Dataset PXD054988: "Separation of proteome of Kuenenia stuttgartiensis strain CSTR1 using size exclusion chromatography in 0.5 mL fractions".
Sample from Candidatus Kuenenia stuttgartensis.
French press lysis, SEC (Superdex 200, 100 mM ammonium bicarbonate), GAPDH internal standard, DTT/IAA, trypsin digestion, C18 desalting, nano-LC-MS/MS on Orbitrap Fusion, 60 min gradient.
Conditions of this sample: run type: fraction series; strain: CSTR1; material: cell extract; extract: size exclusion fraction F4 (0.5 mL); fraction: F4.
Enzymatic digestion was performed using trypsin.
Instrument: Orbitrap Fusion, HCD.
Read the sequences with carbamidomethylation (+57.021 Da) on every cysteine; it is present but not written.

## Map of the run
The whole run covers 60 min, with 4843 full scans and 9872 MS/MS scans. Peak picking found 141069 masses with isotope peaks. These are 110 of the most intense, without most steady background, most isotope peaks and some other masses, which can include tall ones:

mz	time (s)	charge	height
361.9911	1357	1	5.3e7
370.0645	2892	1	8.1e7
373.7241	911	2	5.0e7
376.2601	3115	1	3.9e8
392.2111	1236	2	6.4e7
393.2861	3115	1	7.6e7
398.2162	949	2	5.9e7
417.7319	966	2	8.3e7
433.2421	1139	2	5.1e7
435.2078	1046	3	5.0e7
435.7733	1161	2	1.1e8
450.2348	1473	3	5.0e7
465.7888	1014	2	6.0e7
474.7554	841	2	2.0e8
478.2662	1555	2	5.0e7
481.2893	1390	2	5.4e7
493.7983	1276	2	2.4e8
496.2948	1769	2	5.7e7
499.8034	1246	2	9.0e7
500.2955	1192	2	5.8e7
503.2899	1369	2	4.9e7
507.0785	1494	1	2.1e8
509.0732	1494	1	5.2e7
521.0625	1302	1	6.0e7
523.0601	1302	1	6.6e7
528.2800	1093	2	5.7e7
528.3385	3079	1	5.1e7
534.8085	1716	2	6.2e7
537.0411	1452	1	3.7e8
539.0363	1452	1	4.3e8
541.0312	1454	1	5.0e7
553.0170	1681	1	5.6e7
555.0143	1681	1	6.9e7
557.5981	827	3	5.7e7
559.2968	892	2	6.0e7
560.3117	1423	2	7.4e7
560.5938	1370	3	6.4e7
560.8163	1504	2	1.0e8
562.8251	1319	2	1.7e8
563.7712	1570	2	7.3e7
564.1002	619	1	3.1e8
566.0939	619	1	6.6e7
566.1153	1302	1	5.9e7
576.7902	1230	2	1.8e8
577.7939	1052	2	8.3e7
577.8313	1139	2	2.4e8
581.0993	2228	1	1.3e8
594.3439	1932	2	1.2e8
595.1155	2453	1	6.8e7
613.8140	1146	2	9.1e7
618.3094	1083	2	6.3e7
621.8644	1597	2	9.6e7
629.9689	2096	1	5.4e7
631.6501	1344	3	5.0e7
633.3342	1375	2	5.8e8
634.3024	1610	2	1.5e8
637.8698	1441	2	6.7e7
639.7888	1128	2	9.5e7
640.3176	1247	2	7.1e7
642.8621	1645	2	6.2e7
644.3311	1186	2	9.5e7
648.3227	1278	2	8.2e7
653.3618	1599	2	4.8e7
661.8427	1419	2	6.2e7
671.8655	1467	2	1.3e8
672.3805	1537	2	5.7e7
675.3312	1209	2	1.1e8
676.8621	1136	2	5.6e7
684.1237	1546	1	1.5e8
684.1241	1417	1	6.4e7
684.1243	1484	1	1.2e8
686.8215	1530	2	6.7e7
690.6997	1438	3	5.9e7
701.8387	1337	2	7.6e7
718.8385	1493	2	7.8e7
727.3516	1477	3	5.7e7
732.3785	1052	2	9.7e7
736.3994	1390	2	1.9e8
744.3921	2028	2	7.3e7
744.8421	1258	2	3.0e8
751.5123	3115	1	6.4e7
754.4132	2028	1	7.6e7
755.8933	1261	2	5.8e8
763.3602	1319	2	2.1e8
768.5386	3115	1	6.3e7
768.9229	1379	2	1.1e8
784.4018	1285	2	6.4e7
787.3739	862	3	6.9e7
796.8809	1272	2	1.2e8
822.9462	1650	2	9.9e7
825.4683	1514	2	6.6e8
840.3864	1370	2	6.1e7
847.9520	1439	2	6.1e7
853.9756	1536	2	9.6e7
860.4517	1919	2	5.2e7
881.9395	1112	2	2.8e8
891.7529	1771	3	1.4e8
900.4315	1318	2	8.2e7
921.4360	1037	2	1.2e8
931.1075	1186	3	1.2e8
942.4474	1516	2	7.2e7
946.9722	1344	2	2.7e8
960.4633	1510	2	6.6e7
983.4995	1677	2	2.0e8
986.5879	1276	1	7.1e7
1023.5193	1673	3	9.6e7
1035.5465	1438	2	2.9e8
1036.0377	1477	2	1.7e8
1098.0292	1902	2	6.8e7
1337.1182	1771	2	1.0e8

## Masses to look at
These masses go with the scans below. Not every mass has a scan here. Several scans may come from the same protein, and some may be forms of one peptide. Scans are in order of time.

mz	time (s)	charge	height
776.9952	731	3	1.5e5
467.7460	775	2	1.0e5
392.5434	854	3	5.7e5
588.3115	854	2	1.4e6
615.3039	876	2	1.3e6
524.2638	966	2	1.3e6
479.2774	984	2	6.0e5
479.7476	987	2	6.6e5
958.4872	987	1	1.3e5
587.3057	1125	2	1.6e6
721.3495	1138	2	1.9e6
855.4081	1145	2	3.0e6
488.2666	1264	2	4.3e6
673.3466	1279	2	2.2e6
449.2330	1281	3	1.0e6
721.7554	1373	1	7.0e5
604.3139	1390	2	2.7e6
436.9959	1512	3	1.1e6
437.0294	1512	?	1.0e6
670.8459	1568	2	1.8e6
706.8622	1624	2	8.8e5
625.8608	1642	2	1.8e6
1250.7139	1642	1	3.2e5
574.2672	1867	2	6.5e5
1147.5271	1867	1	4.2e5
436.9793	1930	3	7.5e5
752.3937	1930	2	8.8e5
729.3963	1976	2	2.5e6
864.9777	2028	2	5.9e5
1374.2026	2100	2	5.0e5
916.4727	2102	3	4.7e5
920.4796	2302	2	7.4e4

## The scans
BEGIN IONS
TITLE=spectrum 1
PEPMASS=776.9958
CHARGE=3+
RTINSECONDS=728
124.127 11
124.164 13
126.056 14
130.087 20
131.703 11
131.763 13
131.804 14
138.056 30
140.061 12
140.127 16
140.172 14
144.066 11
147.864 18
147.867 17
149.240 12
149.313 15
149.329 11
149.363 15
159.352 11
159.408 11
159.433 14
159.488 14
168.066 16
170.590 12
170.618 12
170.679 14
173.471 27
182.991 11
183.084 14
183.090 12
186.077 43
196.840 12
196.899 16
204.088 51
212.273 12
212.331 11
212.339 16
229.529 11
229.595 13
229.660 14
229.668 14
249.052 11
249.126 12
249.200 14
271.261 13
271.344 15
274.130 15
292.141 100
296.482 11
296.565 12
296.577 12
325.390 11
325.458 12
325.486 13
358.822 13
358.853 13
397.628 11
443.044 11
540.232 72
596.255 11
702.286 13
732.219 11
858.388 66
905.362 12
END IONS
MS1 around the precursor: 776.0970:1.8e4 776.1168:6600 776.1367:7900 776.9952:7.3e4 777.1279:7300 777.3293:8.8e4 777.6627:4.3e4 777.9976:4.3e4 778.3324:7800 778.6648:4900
Best hit: not identified

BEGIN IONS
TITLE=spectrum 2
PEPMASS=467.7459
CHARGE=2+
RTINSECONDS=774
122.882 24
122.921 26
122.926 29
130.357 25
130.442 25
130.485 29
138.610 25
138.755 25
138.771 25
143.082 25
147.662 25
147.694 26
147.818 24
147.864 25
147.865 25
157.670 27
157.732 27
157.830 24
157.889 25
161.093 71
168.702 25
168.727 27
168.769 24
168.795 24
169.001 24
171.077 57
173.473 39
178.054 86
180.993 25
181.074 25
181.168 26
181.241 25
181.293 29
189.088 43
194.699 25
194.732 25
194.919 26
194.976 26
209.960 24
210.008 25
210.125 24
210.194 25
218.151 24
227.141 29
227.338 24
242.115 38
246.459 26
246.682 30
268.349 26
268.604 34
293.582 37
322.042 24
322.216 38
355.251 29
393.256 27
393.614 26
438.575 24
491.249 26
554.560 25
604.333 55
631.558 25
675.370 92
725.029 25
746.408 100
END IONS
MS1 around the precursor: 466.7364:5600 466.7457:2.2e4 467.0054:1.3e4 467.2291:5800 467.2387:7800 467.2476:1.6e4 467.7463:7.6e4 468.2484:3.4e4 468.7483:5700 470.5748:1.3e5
Best hit: no confident match

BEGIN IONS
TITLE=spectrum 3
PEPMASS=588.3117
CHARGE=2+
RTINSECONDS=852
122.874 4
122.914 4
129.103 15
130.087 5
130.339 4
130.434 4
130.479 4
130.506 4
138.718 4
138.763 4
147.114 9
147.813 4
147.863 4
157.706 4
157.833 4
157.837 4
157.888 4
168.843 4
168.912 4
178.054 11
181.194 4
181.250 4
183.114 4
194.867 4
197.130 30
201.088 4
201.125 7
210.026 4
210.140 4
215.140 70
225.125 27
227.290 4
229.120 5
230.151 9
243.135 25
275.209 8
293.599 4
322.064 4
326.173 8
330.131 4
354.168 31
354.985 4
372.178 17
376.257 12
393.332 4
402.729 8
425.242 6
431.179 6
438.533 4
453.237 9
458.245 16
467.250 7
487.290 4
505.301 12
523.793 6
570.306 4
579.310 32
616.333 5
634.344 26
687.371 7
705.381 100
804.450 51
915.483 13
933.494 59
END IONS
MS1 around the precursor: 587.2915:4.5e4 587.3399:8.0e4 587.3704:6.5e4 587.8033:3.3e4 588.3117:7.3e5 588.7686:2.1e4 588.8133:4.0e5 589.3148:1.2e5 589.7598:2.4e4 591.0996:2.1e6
Best hit: ELEVAEETKK (99%)
Ion assignments: y1-H2O (129.10); y1-NH3 (130.09); y1 (147.11); int AE (201.09); int EV-CO (201.13); a2 (215.14); b2-H2O (225.13); int EV (229.12); int TK (230.15); b2 (243.14); y2 (275.21); int AEE (330.13); b3-H2O (354.17); b3 (372.18); y3 (376.26); y7++ (402.73); int AEET (431.18); b4-H2O (453.24); y8-H2O++ (458.25); y8++ (467.25); y4-H2O (487.29); y4 (505.30); y9++ (523.79); p-H2O++ (579.31); y5-H2O (616.33); y5 (634.34); y6-H2O (687.37); y6 (705.38); y7 (804.45); y8-H2O (915.48); y8 (933.49)

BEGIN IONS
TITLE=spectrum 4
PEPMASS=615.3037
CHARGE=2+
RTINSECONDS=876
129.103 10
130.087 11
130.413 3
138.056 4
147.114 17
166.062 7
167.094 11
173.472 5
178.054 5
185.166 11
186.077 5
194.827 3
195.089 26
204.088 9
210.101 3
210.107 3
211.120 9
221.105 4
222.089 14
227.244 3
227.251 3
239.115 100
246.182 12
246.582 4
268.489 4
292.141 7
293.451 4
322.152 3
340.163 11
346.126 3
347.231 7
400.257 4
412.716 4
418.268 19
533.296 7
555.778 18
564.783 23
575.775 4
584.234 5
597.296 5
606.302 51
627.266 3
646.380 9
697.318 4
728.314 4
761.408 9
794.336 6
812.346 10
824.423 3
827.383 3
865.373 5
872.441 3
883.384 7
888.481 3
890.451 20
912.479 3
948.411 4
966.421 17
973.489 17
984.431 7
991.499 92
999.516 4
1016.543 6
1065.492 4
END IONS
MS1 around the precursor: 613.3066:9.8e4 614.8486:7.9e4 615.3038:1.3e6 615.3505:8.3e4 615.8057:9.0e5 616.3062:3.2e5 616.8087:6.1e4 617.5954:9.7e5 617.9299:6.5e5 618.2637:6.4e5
Best hit: THTEDIDATVK (99%)
Ion assignments: y1-H2O (129.10); y1-NH3 (130.09); y1 (147.11); a2 (211.12); b2-H2O (221.11); b2 (239.12); y2 (246.18); b3-H2O (322.15); b3 (340.16); int TED (346.13); y3 (347.23); y4-H2O (400.26); y4 (418.27); y5 (533.30); y10-H2O++ (555.78); y10++ (564.78); b5 (584.23); p-H2O++ (606.30); y6 (646.38); b6 (697.32); y7 (761.41); b7-H2O (794.34); b7 (812.35); b8-H2O (865.37); y8-H2O (872.44); b8 (883.38); y8 (890.45); b9-H2O (966.42); y9-H2O (973.49); b9 (984.43); y9 (991.50); b10-H2O (1065.49)

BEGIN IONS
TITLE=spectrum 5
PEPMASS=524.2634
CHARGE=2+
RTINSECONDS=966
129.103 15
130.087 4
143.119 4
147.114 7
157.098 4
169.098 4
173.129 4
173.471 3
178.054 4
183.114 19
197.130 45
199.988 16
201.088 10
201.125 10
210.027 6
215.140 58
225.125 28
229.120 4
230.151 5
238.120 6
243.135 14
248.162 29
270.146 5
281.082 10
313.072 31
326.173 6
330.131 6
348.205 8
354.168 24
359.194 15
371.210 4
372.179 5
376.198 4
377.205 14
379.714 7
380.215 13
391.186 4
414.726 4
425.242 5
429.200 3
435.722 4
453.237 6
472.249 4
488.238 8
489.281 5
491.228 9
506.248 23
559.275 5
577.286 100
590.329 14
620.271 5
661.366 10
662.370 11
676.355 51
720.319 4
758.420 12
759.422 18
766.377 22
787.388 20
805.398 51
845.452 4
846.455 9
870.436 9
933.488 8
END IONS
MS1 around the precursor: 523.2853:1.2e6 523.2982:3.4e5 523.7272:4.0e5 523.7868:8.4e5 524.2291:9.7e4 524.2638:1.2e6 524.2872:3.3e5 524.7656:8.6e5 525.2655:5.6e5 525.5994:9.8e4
Compared with scan 3, this peptide measures about 128.10 Da lighter. Recurring here: scan 3's b2, b3 and y1. Shifted by that mass: scan 3's y3 to 248.16 (y2 here), y4 to 377.21 (y3 here), y5 to 506.25 (y4 here), y6 to 577.29 (y5 here), y7 to 676.36 (y6 here).
Best hit: ELEVAEETK (99%)
Ion assignments: y1-H2O (129.10); y1-NH3 (130.09); y1 (147.11); int AE (201.09); int EV-CO (201.13); a2 (215.14); b2-H2O (225.13); int EV (229.12); y2-H2O (230.15); b2 (243.14); y2 (248.16); int AEE (330.13); b3-H2O (354.17); y3-H2O (359.19); b3 (372.18); y3 (377.21); int EVAE (429.20); b4-H2O (453.24); y4-H2O (488.24); y4 (506.25); y5-H2O (559.28); y5 (577.29); y6 (676.36); y7-H2O (787.39); y7 (805.40)

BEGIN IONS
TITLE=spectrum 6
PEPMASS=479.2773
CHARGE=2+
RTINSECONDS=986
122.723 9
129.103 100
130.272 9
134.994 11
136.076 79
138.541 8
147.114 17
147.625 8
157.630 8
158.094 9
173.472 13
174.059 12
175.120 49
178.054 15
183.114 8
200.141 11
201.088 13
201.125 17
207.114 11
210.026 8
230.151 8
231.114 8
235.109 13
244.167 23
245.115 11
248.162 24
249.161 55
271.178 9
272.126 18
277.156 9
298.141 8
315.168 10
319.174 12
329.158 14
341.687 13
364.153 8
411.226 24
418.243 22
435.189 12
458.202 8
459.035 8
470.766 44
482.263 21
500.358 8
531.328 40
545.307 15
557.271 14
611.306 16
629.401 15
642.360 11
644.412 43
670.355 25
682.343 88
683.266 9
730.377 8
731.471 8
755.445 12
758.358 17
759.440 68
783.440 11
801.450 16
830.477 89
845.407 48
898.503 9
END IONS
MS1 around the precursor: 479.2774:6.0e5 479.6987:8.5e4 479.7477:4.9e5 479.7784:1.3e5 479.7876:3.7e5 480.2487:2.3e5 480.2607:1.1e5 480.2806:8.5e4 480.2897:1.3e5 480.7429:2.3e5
Best hit: RGDEVIIR (99%)
Ion assignments: y1-NH3 (158.09); y1 (175.12); y2-NH3 (271.18); b3 (329.16); b4 (458.20); p-NH3++ (470.77); y4 (500.36); b5 (557.27); y5 (629.40); a6 (642.36); b6 (670.36); a7 (755.45); b7 (783.44); y7 (801.45)
Likely also present: IYAEAYTK (2+, m/z 479.75): y1 (147.11); y2 (248.16); b2 (277.16); y3 (411.23); y4 (482.26); y5 (611.31); y6 (682.34); y7 (845.41)

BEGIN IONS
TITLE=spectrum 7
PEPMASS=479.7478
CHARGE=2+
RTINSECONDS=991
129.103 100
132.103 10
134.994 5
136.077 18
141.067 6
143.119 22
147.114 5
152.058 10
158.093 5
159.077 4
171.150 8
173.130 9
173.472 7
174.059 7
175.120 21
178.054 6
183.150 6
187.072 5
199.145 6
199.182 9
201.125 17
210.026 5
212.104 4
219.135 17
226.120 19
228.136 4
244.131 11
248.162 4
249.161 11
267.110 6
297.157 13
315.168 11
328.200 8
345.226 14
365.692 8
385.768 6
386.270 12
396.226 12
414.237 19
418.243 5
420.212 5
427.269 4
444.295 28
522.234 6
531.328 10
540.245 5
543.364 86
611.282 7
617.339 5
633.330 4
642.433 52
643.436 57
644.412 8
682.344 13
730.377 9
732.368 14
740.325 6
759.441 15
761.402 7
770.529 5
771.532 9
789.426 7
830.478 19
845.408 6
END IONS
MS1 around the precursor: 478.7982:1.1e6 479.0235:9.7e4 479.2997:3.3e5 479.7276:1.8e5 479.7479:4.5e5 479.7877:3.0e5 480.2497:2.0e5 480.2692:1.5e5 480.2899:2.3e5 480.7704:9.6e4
Best hit: IYAEAYTK (90%)
Ion assignments: y1-H2O (129.10); Imm-Y (136.08); y1 (147.11); y2 (248.16); a2 (249.16); y6 (682.34); y7 (845.41)

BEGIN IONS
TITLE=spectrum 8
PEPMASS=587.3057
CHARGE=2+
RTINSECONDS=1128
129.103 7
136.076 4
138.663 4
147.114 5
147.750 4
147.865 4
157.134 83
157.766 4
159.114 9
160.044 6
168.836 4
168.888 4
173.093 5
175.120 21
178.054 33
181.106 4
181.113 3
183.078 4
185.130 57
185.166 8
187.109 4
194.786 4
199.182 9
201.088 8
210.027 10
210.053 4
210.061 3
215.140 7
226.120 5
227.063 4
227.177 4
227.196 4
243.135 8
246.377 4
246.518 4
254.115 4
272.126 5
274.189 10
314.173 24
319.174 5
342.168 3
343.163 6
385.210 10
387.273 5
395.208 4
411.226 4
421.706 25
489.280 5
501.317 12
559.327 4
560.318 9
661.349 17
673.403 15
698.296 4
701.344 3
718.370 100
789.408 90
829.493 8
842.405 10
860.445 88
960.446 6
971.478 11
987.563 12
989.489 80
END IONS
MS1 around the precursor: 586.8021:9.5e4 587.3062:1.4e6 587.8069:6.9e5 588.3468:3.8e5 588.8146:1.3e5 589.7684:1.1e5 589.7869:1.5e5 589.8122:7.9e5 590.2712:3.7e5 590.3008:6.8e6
Best hit: ALEAAGCNIVR (99%)
Ion assignments: a2 (157.13); int EA-CO (173.09); y1 (175.12); int EA-H2O (183.08); b2 (185.13); int EA (201.09); int LE-CO (215.14); int LE (243.14); int EAA-H2O (254.12); int EAA (272.13); y2 (274.19); b3 (314.17); b4 (385.21); y3 (387.27); y7++ (395.21); y4 (501.32); y5 (661.35); y6-NH3 (701.34); y6 (718.37); y7 (789.41); y8 (860.45); y9-H2O (971.48); y9 (989.49)

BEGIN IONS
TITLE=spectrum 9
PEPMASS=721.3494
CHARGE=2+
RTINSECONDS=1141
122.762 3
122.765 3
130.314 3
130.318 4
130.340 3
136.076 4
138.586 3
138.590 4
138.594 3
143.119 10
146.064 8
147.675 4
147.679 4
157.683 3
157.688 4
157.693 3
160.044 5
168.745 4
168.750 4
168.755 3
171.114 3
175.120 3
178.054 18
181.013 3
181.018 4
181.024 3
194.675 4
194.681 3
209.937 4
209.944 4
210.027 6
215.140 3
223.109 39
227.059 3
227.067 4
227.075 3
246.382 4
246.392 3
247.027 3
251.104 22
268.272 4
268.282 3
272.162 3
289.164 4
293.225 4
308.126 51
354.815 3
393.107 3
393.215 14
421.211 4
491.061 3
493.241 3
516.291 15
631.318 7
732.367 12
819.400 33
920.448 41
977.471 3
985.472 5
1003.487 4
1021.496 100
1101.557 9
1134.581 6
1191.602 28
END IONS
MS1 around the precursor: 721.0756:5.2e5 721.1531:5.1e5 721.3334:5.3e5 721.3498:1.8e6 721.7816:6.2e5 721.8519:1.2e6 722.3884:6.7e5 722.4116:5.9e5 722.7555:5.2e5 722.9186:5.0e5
Best hit: SYGITTSTDNINR (99%)
Ion assignments: Imm-Y (136.08); int GI-CO (143.12); int GI (171.11); y1 (175.12); int IT (215.14); a2 (223.11); b2 (251.10); int GIT (272.16); y2 (289.16); b3 (308.13); a4 (393.22); b4 (421.21); y4 (516.29); y5 (631.32); y6 (732.37); y7 (819.40); y8 (920.45); y9-H2O (1003.49); y9 (1021.50); y10 (1134.58); y11 (1191.60)

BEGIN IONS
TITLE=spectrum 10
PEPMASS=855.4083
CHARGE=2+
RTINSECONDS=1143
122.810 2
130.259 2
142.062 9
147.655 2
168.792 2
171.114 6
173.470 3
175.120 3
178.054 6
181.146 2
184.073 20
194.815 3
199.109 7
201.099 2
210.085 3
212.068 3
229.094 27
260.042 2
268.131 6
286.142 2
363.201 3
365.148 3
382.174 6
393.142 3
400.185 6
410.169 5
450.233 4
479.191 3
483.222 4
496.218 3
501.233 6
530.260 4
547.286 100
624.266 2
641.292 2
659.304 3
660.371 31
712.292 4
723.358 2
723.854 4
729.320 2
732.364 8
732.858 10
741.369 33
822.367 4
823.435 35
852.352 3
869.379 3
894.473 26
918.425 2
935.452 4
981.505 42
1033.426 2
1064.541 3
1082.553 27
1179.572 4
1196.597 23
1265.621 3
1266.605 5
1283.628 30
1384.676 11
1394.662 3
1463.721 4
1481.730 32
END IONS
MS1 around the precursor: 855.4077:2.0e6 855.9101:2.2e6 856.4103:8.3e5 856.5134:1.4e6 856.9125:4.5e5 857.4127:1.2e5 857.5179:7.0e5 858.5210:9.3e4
Best hit: unknown

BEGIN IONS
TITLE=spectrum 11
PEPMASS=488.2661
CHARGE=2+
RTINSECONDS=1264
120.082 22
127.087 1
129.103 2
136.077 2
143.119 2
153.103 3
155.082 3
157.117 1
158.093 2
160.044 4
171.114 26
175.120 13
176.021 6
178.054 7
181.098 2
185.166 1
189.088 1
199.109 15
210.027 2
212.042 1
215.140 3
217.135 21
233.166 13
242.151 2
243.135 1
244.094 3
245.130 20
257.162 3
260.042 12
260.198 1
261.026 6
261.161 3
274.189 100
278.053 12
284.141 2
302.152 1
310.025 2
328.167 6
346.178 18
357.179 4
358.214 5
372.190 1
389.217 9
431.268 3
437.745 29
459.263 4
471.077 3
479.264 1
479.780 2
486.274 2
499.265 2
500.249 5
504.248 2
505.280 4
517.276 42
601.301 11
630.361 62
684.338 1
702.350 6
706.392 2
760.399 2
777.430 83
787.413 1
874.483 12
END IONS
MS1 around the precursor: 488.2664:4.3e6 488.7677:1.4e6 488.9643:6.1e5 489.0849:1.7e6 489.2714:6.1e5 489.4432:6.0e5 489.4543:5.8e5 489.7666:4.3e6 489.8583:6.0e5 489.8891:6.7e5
Best hit: TPFIQDVR (99%)
Ion assignments: Imm-F (120.08); y1-NH3 (158.09); a2 (171.11); y1 (175.12); b2-H2O (181.10); b2 (199.11); int PF-CO (217.14); int FI-CO (233.17); int IQ (242.15); int QD (244.09); int PF (245.13); y2-NH3 (257.16); int FI (261.16); y2 (274.19); b3-H2O (328.17); b3 (346.18); int IQD (357.18); int PFI (358.21); y3-NH3 (372.19); y3 (389.22); a4 (431.27); y7++ (437.75); b4 (459.26); p-H2O++ (479.26); int PFIQ (486.27); y4-H2O (499.27); y4-NH3 (500.25); int FIQD (504.25); y4 (517.28); int PFIQD (601.30); y5 (630.36); b6-H2O (684.34); b6 (702.35); y6-NH3 (760.40); y6 (777.43); y7 (874.48)

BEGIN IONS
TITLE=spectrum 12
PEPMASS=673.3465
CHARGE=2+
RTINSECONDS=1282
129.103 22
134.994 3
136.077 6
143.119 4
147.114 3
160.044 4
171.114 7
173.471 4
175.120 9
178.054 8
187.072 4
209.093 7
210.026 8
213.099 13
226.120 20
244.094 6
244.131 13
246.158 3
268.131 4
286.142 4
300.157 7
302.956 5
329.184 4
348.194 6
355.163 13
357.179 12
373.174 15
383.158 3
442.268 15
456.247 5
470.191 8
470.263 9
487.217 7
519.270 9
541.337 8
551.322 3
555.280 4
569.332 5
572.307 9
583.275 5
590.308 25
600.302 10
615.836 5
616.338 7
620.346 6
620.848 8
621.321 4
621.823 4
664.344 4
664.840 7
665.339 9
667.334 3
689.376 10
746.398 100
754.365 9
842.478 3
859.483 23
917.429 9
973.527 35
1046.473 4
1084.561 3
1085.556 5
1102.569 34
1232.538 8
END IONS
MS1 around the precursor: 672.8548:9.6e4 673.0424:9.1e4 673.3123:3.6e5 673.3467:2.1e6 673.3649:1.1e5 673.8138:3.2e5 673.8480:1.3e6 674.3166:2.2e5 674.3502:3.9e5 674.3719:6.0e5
Best hit: DKENIGVASWAR (99%)
Ion assignments: int IG-CO (143.12); int IG (171.11); y1 (175.12); b2-H2O (226.12); int EN (244.09); b2 (244.13); y2 (246.16); b3-H2O (355.16); int ENI (357.18); b3 (373.17); b4-NH3 (470.19); b4 (487.22); y4 (519.27); a5 (572.31); b5-NH3 (583.28); y5 (590.31); b5 (600.30); y11++ (615.84); y11++ isotope (616.34); p-H2O++ (664.34); p-NH3++ (664.84); p-NH3++ isotope (665.34); y6 (689.38); y7 (746.40); y8 (859.48); y9 (973.53); y10-H2O (1084.56); y10 (1102.57)

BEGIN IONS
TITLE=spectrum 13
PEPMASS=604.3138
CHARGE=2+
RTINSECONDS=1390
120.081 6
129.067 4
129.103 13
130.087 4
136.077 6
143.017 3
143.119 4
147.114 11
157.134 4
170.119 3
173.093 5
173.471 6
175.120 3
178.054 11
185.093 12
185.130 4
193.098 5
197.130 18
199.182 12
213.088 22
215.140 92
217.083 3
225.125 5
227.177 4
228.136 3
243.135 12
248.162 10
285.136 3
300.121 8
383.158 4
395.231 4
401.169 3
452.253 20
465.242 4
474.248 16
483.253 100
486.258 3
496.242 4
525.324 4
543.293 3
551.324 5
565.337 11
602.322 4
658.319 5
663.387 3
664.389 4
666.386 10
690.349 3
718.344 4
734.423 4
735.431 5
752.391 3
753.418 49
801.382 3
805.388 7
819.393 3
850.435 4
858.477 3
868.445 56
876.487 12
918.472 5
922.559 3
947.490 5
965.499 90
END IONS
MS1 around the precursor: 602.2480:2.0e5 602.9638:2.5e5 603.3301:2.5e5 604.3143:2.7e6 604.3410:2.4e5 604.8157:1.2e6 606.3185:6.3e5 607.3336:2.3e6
Best hit: EIPDSTLGFTK (99%)
Ion assignments: Imm-F (120.08); y1-H2O (129.10); y1-NH3 (130.09); y1 (147.11); int PD-CO (185.09); int PD (213.09); a2 (215.14); b2-H2O (225.13); b2 (243.14); y2 (248.16); int PDS (300.12); y3 (395.23); int PDST (401.17); y4 (452.25); y9-H2O++ (474.25); y9++ (483.25); y5 (565.34); y6 (666.39); y7 (753.42); y8-H2O (850.44); y8 (868.45); y9-H2O (947.49); y9 (965.50)

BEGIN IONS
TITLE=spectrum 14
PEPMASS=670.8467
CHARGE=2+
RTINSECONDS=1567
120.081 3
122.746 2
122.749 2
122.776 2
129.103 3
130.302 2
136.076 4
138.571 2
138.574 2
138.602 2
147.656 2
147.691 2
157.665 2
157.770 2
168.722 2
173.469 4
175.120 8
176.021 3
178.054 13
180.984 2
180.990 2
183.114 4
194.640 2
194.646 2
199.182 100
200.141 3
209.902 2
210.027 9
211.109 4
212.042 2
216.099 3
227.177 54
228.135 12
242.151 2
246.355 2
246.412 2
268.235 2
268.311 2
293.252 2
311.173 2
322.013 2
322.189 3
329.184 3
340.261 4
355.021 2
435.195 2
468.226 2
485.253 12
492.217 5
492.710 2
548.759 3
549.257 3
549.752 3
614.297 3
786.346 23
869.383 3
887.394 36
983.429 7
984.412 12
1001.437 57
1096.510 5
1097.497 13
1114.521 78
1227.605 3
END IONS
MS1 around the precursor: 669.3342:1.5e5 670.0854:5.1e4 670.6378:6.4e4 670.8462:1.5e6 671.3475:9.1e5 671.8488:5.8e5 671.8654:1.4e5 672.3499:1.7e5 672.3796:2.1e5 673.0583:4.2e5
Best hit: LILNTDGEYFR (99%)
Ion assignments: Imm-F (120.08); Imm-Y (136.08); y1 (175.12); a2 (199.18); int LN-CO (200.14); int NT (216.10); b2 (227.18); int LN (228.14); int LNT-H2O (311.17); y2 (322.19); int LNT (329.18); b3 (340.26); y7-H2O++ (435.20); y3-NH3 (468.23); y3 (485.25); y8-H2O++ (492.22); y8-NH3++ (492.71); y9-H2O++ (548.76); y9-H2O++ isotope (549.26); y4 (614.30); y6 (786.35); y7-H2O (869.38); y7 (887.39); y8-H2O (983.43); y8-NH3 (984.41); y8 (1001.44); y9-H2O (1096.51); y9-NH3 (1097.50); y9 (1114.52); y10 (1227.61)

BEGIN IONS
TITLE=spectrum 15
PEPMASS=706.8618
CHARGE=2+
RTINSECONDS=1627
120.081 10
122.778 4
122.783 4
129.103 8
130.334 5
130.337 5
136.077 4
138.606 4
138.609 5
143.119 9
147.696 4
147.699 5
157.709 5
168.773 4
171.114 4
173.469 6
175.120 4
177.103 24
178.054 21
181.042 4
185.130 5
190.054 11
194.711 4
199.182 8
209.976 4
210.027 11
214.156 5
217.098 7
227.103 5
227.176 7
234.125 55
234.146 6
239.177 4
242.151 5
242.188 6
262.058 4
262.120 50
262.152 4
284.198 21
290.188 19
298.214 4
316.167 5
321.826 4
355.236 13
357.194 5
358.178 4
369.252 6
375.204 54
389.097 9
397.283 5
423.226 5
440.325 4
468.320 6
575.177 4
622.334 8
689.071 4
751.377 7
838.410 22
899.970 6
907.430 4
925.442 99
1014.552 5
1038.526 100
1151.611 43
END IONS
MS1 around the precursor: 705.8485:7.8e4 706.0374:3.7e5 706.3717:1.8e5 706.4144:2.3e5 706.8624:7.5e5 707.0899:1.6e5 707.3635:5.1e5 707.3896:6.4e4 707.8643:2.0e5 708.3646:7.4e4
Best hit: NFIISSENFVSR (99%)
Ion assignments: Imm-F (120.08); y1 (175.12); int II-CO (199.18); int II (227.18); a2 (234.13); b2 (262.12); y2 (262.15); b3-H2O (357.19); b3-NH3 (358.18); b3 (375.20); y5 (622.33); y6 (751.38); y7 (838.41); y8-H2O (907.43); y8 (925.44); y9 (1038.53); y10 (1151.61)

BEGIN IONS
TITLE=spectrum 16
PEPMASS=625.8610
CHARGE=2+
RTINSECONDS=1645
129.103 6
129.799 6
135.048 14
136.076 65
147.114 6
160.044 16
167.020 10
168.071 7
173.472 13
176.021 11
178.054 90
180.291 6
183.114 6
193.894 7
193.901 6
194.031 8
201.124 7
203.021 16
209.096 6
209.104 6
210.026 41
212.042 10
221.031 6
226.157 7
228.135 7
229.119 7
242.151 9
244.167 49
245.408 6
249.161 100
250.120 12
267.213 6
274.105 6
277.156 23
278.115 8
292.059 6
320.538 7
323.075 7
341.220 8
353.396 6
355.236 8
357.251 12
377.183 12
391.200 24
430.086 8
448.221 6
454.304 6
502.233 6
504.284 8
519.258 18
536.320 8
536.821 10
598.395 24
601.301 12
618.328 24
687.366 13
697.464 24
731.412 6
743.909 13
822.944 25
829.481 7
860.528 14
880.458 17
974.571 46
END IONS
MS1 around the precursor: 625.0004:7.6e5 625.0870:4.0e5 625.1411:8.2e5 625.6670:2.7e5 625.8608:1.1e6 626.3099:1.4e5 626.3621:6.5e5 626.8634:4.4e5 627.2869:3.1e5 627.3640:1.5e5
Best hit: YINYVAAVIPK (99%)
Ion assignments: y1-H2O (129.10); Imm-Y (136.08); y1 (147.11); y2-H2O (226.16); int VAA (242.15); y2 (244.17); a2 (249.16); b2 (277.16); int VAAV (341.22); int AAVI (355.24); y3 (357.25); int NYV (377.18); b3 (391.20); int NYVA (448.22); y6 (598.40); y7 (697.46); y8 (860.53); y9 (974.57)

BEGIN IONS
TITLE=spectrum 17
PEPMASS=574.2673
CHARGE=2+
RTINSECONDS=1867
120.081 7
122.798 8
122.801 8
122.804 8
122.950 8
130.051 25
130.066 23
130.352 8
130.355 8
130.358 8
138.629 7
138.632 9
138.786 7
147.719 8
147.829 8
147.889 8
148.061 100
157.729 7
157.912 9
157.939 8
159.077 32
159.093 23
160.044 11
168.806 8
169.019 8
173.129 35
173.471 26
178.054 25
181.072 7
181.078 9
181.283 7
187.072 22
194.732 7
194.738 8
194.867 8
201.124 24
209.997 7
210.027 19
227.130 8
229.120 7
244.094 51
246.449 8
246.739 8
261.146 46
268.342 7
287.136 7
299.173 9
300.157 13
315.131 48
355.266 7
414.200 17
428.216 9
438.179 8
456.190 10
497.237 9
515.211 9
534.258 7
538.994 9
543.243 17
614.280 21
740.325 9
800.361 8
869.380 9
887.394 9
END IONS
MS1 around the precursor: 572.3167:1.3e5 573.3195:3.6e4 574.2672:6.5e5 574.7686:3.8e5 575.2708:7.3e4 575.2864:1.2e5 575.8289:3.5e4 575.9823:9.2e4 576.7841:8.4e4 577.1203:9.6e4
Best hit: DAGAVEAWSLE (99%)
Ion assignments: y1-H2O (130.05); y1 (148.06); a2 (159.08); Imm-W (159.09); int SL-CO (173.13); b2 (187.07); int SL (201.12); int VE (229.12); b3 (244.09); y2 (261.15); a4 (287.14); int AGAV (299.17); int AVE (300.16); b4 (315.13); b5 (414.20); y4 (534.26); b6 (543.24); b7 (614.28); b8 (800.36); b9-H2O (869.38); b9 (887.39)

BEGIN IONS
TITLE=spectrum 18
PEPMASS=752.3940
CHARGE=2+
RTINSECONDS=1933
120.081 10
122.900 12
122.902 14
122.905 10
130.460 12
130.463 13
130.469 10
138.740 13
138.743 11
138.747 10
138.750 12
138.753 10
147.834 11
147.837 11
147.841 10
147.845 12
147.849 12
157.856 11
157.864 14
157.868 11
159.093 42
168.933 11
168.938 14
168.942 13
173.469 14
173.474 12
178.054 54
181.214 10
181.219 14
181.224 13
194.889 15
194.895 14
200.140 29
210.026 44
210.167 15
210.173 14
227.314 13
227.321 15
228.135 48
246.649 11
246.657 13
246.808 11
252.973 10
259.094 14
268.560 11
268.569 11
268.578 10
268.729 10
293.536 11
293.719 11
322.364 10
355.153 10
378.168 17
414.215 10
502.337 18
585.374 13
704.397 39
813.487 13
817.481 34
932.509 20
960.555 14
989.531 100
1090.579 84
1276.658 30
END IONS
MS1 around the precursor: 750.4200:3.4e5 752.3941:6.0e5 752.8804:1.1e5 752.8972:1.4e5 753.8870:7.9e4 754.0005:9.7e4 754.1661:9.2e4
Best hit: LNWTGDISDILTR (99%)
Ion assignments: Imm-W (159.09); a2 (200.14); b2 (228.14); b3 (414.22); y4 (502.34); y6 (704.40); y7 (817.48); y8 (932.51); y9 (989.53); y10 (1090.58); y11 (1276.66)

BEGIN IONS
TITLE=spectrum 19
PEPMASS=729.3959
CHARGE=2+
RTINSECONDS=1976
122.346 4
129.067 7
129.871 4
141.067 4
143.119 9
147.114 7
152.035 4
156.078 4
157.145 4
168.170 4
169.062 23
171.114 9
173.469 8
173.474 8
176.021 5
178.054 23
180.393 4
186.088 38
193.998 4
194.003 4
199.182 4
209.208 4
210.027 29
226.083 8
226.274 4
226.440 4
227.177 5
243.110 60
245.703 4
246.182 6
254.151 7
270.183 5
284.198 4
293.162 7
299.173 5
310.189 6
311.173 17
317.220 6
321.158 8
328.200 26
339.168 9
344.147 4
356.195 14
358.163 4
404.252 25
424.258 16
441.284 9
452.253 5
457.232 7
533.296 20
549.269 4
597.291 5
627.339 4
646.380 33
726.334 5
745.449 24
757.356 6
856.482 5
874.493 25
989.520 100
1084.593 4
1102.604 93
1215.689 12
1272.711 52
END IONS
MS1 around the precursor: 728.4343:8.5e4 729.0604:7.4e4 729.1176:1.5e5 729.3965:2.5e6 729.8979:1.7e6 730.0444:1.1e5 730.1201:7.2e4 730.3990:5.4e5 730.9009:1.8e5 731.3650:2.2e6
Best hit: GQGLLDEVIESAVK (99%)
Ion assignments: int GL-CO (143.12); y1 (147.11); b2-NH3 (169.06); int GL (171.11); b2 (186.09); int LL-CO (199.18); b3-NH3 (226.08); int LL (227.18); b3 (243.11); y2 (246.18); int GLL (284.20); int QGL (299.17); y3 (317.22); a4 (328.20); b4-NH3 (339.17); int DEV (344.15); b4 (356.20); int LDE (358.16); y4 (404.25); b5-NH3 (452.25); int LDEV (457.23); y5 (533.30); y6 (646.38); y7 (745.45); y8-H2O (856.48); y8 (874.49); y9 (989.52); y10-H2O (1084.59); y10 (1102.60); y11 (1215.69); y12 (1272.71)

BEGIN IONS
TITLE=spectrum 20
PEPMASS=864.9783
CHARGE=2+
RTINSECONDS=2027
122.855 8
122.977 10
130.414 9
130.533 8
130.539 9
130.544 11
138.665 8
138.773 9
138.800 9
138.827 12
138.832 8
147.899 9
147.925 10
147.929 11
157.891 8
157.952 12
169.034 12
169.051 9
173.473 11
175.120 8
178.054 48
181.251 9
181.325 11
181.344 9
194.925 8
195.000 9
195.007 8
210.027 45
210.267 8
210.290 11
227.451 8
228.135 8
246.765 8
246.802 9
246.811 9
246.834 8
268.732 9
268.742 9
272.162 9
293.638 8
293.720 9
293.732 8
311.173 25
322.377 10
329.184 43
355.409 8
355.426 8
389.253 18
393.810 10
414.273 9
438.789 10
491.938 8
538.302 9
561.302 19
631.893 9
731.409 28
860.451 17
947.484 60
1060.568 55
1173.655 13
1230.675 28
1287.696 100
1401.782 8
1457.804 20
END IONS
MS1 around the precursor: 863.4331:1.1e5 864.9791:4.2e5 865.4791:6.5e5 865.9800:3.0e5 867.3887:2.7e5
Best hit: SAIGIGGLLSEGIGDTLR (99%)
Ion assignments: y1 (175.12); int GIG (228.14); b3 (272.16); b4-H2O (311.17); b4 (329.18); y3 (389.25); b7-H2O (538.30); y5 (561.30); y7 (731.41); y8 (860.45); y9 (947.48); y10 (1060.57); y11 (1173.66); y12 (1230.68); y13 (1287.70); y15 (1457.80)

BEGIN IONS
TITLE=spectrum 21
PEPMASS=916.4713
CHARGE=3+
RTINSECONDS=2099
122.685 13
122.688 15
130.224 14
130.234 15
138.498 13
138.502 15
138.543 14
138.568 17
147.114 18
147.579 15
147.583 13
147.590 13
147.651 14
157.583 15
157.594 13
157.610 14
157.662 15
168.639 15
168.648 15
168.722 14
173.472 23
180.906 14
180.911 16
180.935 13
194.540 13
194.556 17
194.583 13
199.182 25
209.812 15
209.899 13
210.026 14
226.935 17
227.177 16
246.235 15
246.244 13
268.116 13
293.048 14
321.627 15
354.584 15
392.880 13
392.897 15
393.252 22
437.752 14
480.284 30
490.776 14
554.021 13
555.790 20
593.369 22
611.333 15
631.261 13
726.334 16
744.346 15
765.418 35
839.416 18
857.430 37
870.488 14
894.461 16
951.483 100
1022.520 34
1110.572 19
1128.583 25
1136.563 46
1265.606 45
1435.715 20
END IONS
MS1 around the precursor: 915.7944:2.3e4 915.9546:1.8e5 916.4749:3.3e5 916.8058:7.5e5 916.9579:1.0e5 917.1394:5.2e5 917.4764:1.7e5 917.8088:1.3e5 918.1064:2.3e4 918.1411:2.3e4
Best hit: ILGDEETVITGIAGIENAGEGDISFVK (99%)
Ion assignments: y1 (147.11); a2 (199.18); b2 (227.18); y3 (393.25); y4 (480.28); y5 (593.37); y7 (765.42); b8-H2O (839.42); b8 (857.43); y8 (894.46); y9 (951.48); y10 (1022.52); y22++ (1110.57); b11 (1128.58); y11 (1136.56); y12 (1265.61); y14 (1435.72)

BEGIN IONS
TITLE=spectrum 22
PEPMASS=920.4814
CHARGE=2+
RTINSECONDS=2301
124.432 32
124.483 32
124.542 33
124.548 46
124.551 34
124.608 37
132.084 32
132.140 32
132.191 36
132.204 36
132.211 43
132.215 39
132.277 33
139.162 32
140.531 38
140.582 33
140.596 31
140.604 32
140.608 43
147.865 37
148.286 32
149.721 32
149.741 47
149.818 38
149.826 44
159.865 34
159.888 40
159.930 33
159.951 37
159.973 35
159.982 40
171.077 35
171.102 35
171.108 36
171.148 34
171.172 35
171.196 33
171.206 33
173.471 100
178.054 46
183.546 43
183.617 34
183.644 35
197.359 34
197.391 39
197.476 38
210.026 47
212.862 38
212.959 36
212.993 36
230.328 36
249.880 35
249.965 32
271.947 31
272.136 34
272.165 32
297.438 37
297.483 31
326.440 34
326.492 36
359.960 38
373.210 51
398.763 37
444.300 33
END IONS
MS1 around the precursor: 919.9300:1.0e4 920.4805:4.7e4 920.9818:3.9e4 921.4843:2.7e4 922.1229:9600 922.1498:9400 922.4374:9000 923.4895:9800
Best hit: no confident match

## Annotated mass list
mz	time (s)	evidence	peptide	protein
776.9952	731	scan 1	unlabelled	-
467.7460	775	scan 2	unlabelled	-
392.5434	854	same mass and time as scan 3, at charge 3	ELEVAEETKK	hflC
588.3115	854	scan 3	ELEVAEETKK	hflC
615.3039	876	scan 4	THTEDIDATVK	AarC
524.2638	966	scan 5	ELEVAEETK	hflC
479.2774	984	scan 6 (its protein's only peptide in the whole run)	RGDEVIIR	yaaT (rests on one peptide)
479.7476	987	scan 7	IYAEAYTK	hflC
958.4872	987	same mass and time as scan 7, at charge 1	IYAEAYTK	hflC
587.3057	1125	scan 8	ALEAAGCNIVR	AarC
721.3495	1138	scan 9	SYGITTSTDNINR	7 transmembrane helices usually fused to an inactive transglutaminase domain-containing protein (A0A2C9CAE9)
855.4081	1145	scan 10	unlabelled	-
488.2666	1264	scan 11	TPFIQDVR	hflC
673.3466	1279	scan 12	DKENIGVASWAR	hflC
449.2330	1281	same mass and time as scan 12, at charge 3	DKENIGVASWAR	hflC
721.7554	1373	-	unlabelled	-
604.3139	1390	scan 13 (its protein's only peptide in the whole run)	EIPDSTLGFTK	PDGLE domain-containing protein (A0A2C9CB98) (rests on one peptide)
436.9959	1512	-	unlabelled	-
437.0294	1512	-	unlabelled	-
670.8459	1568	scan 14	LILNTDGEYFR	hflC
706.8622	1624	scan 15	NFIISSENFVSR	7 transmembrane helices usually fused to an inactive transglutaminase domain-containing protein (A0A2C9CAE9)
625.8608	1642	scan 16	YINYVAAVIPK	hflC
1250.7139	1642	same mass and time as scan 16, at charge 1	YINYVAAVIPK	hflC
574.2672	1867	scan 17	DAGAVEAWSLE	hflC
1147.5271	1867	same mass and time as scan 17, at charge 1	DAGAVEAWSLE	hflC
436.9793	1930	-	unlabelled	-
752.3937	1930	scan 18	LNWTGDISDILTR	hflC
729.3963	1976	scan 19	GQGLLDEVIESAVK	hflC
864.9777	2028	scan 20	SAIGIGGLLSEGIGDTLR	AarC
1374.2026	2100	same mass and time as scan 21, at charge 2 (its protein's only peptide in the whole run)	ILGDEETVITGIAGIENAGEGDISFVK	firA (rests on one peptide)
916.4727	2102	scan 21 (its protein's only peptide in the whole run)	ILGDEETVITGIAGIENAGEGDISFVK	firA (rests on one peptide)
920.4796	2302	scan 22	unlabelled	-

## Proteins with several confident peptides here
- Scans 3, 5, 7, 11, 12, 14, 16, 17, 18 and 19: 10 peptides of Protein HflC (hflC, A0A6G7GXE7, Kuenenia stuttgartiensis). These scans cover residues 53-60, 67-91, 110-123, 148-157, 194-204, 264-271, 295-305 and 313-323 of its 323 residues.
- Scans 4, 8 and 20: 3 peptides of 4-hydroxy-3-methylbut-2-en-1-yl diphosphate synthase (flavodoxin) (AarC, Q1PZ18, Kuenenia stuttgartiensis). These scans cover residues 31-41, 45-55 and 212-229 of its 349 residues.
- Scans 9 and 15: 2 peptides of 7 transmembrane helices usually fused to an inactive transglutaminase domain-containing protein (KSMBR1_00156, A0A2C9CAE9, Kuenenia stuttgartiensis). These scans cover residues 85-109 of its 525 residues.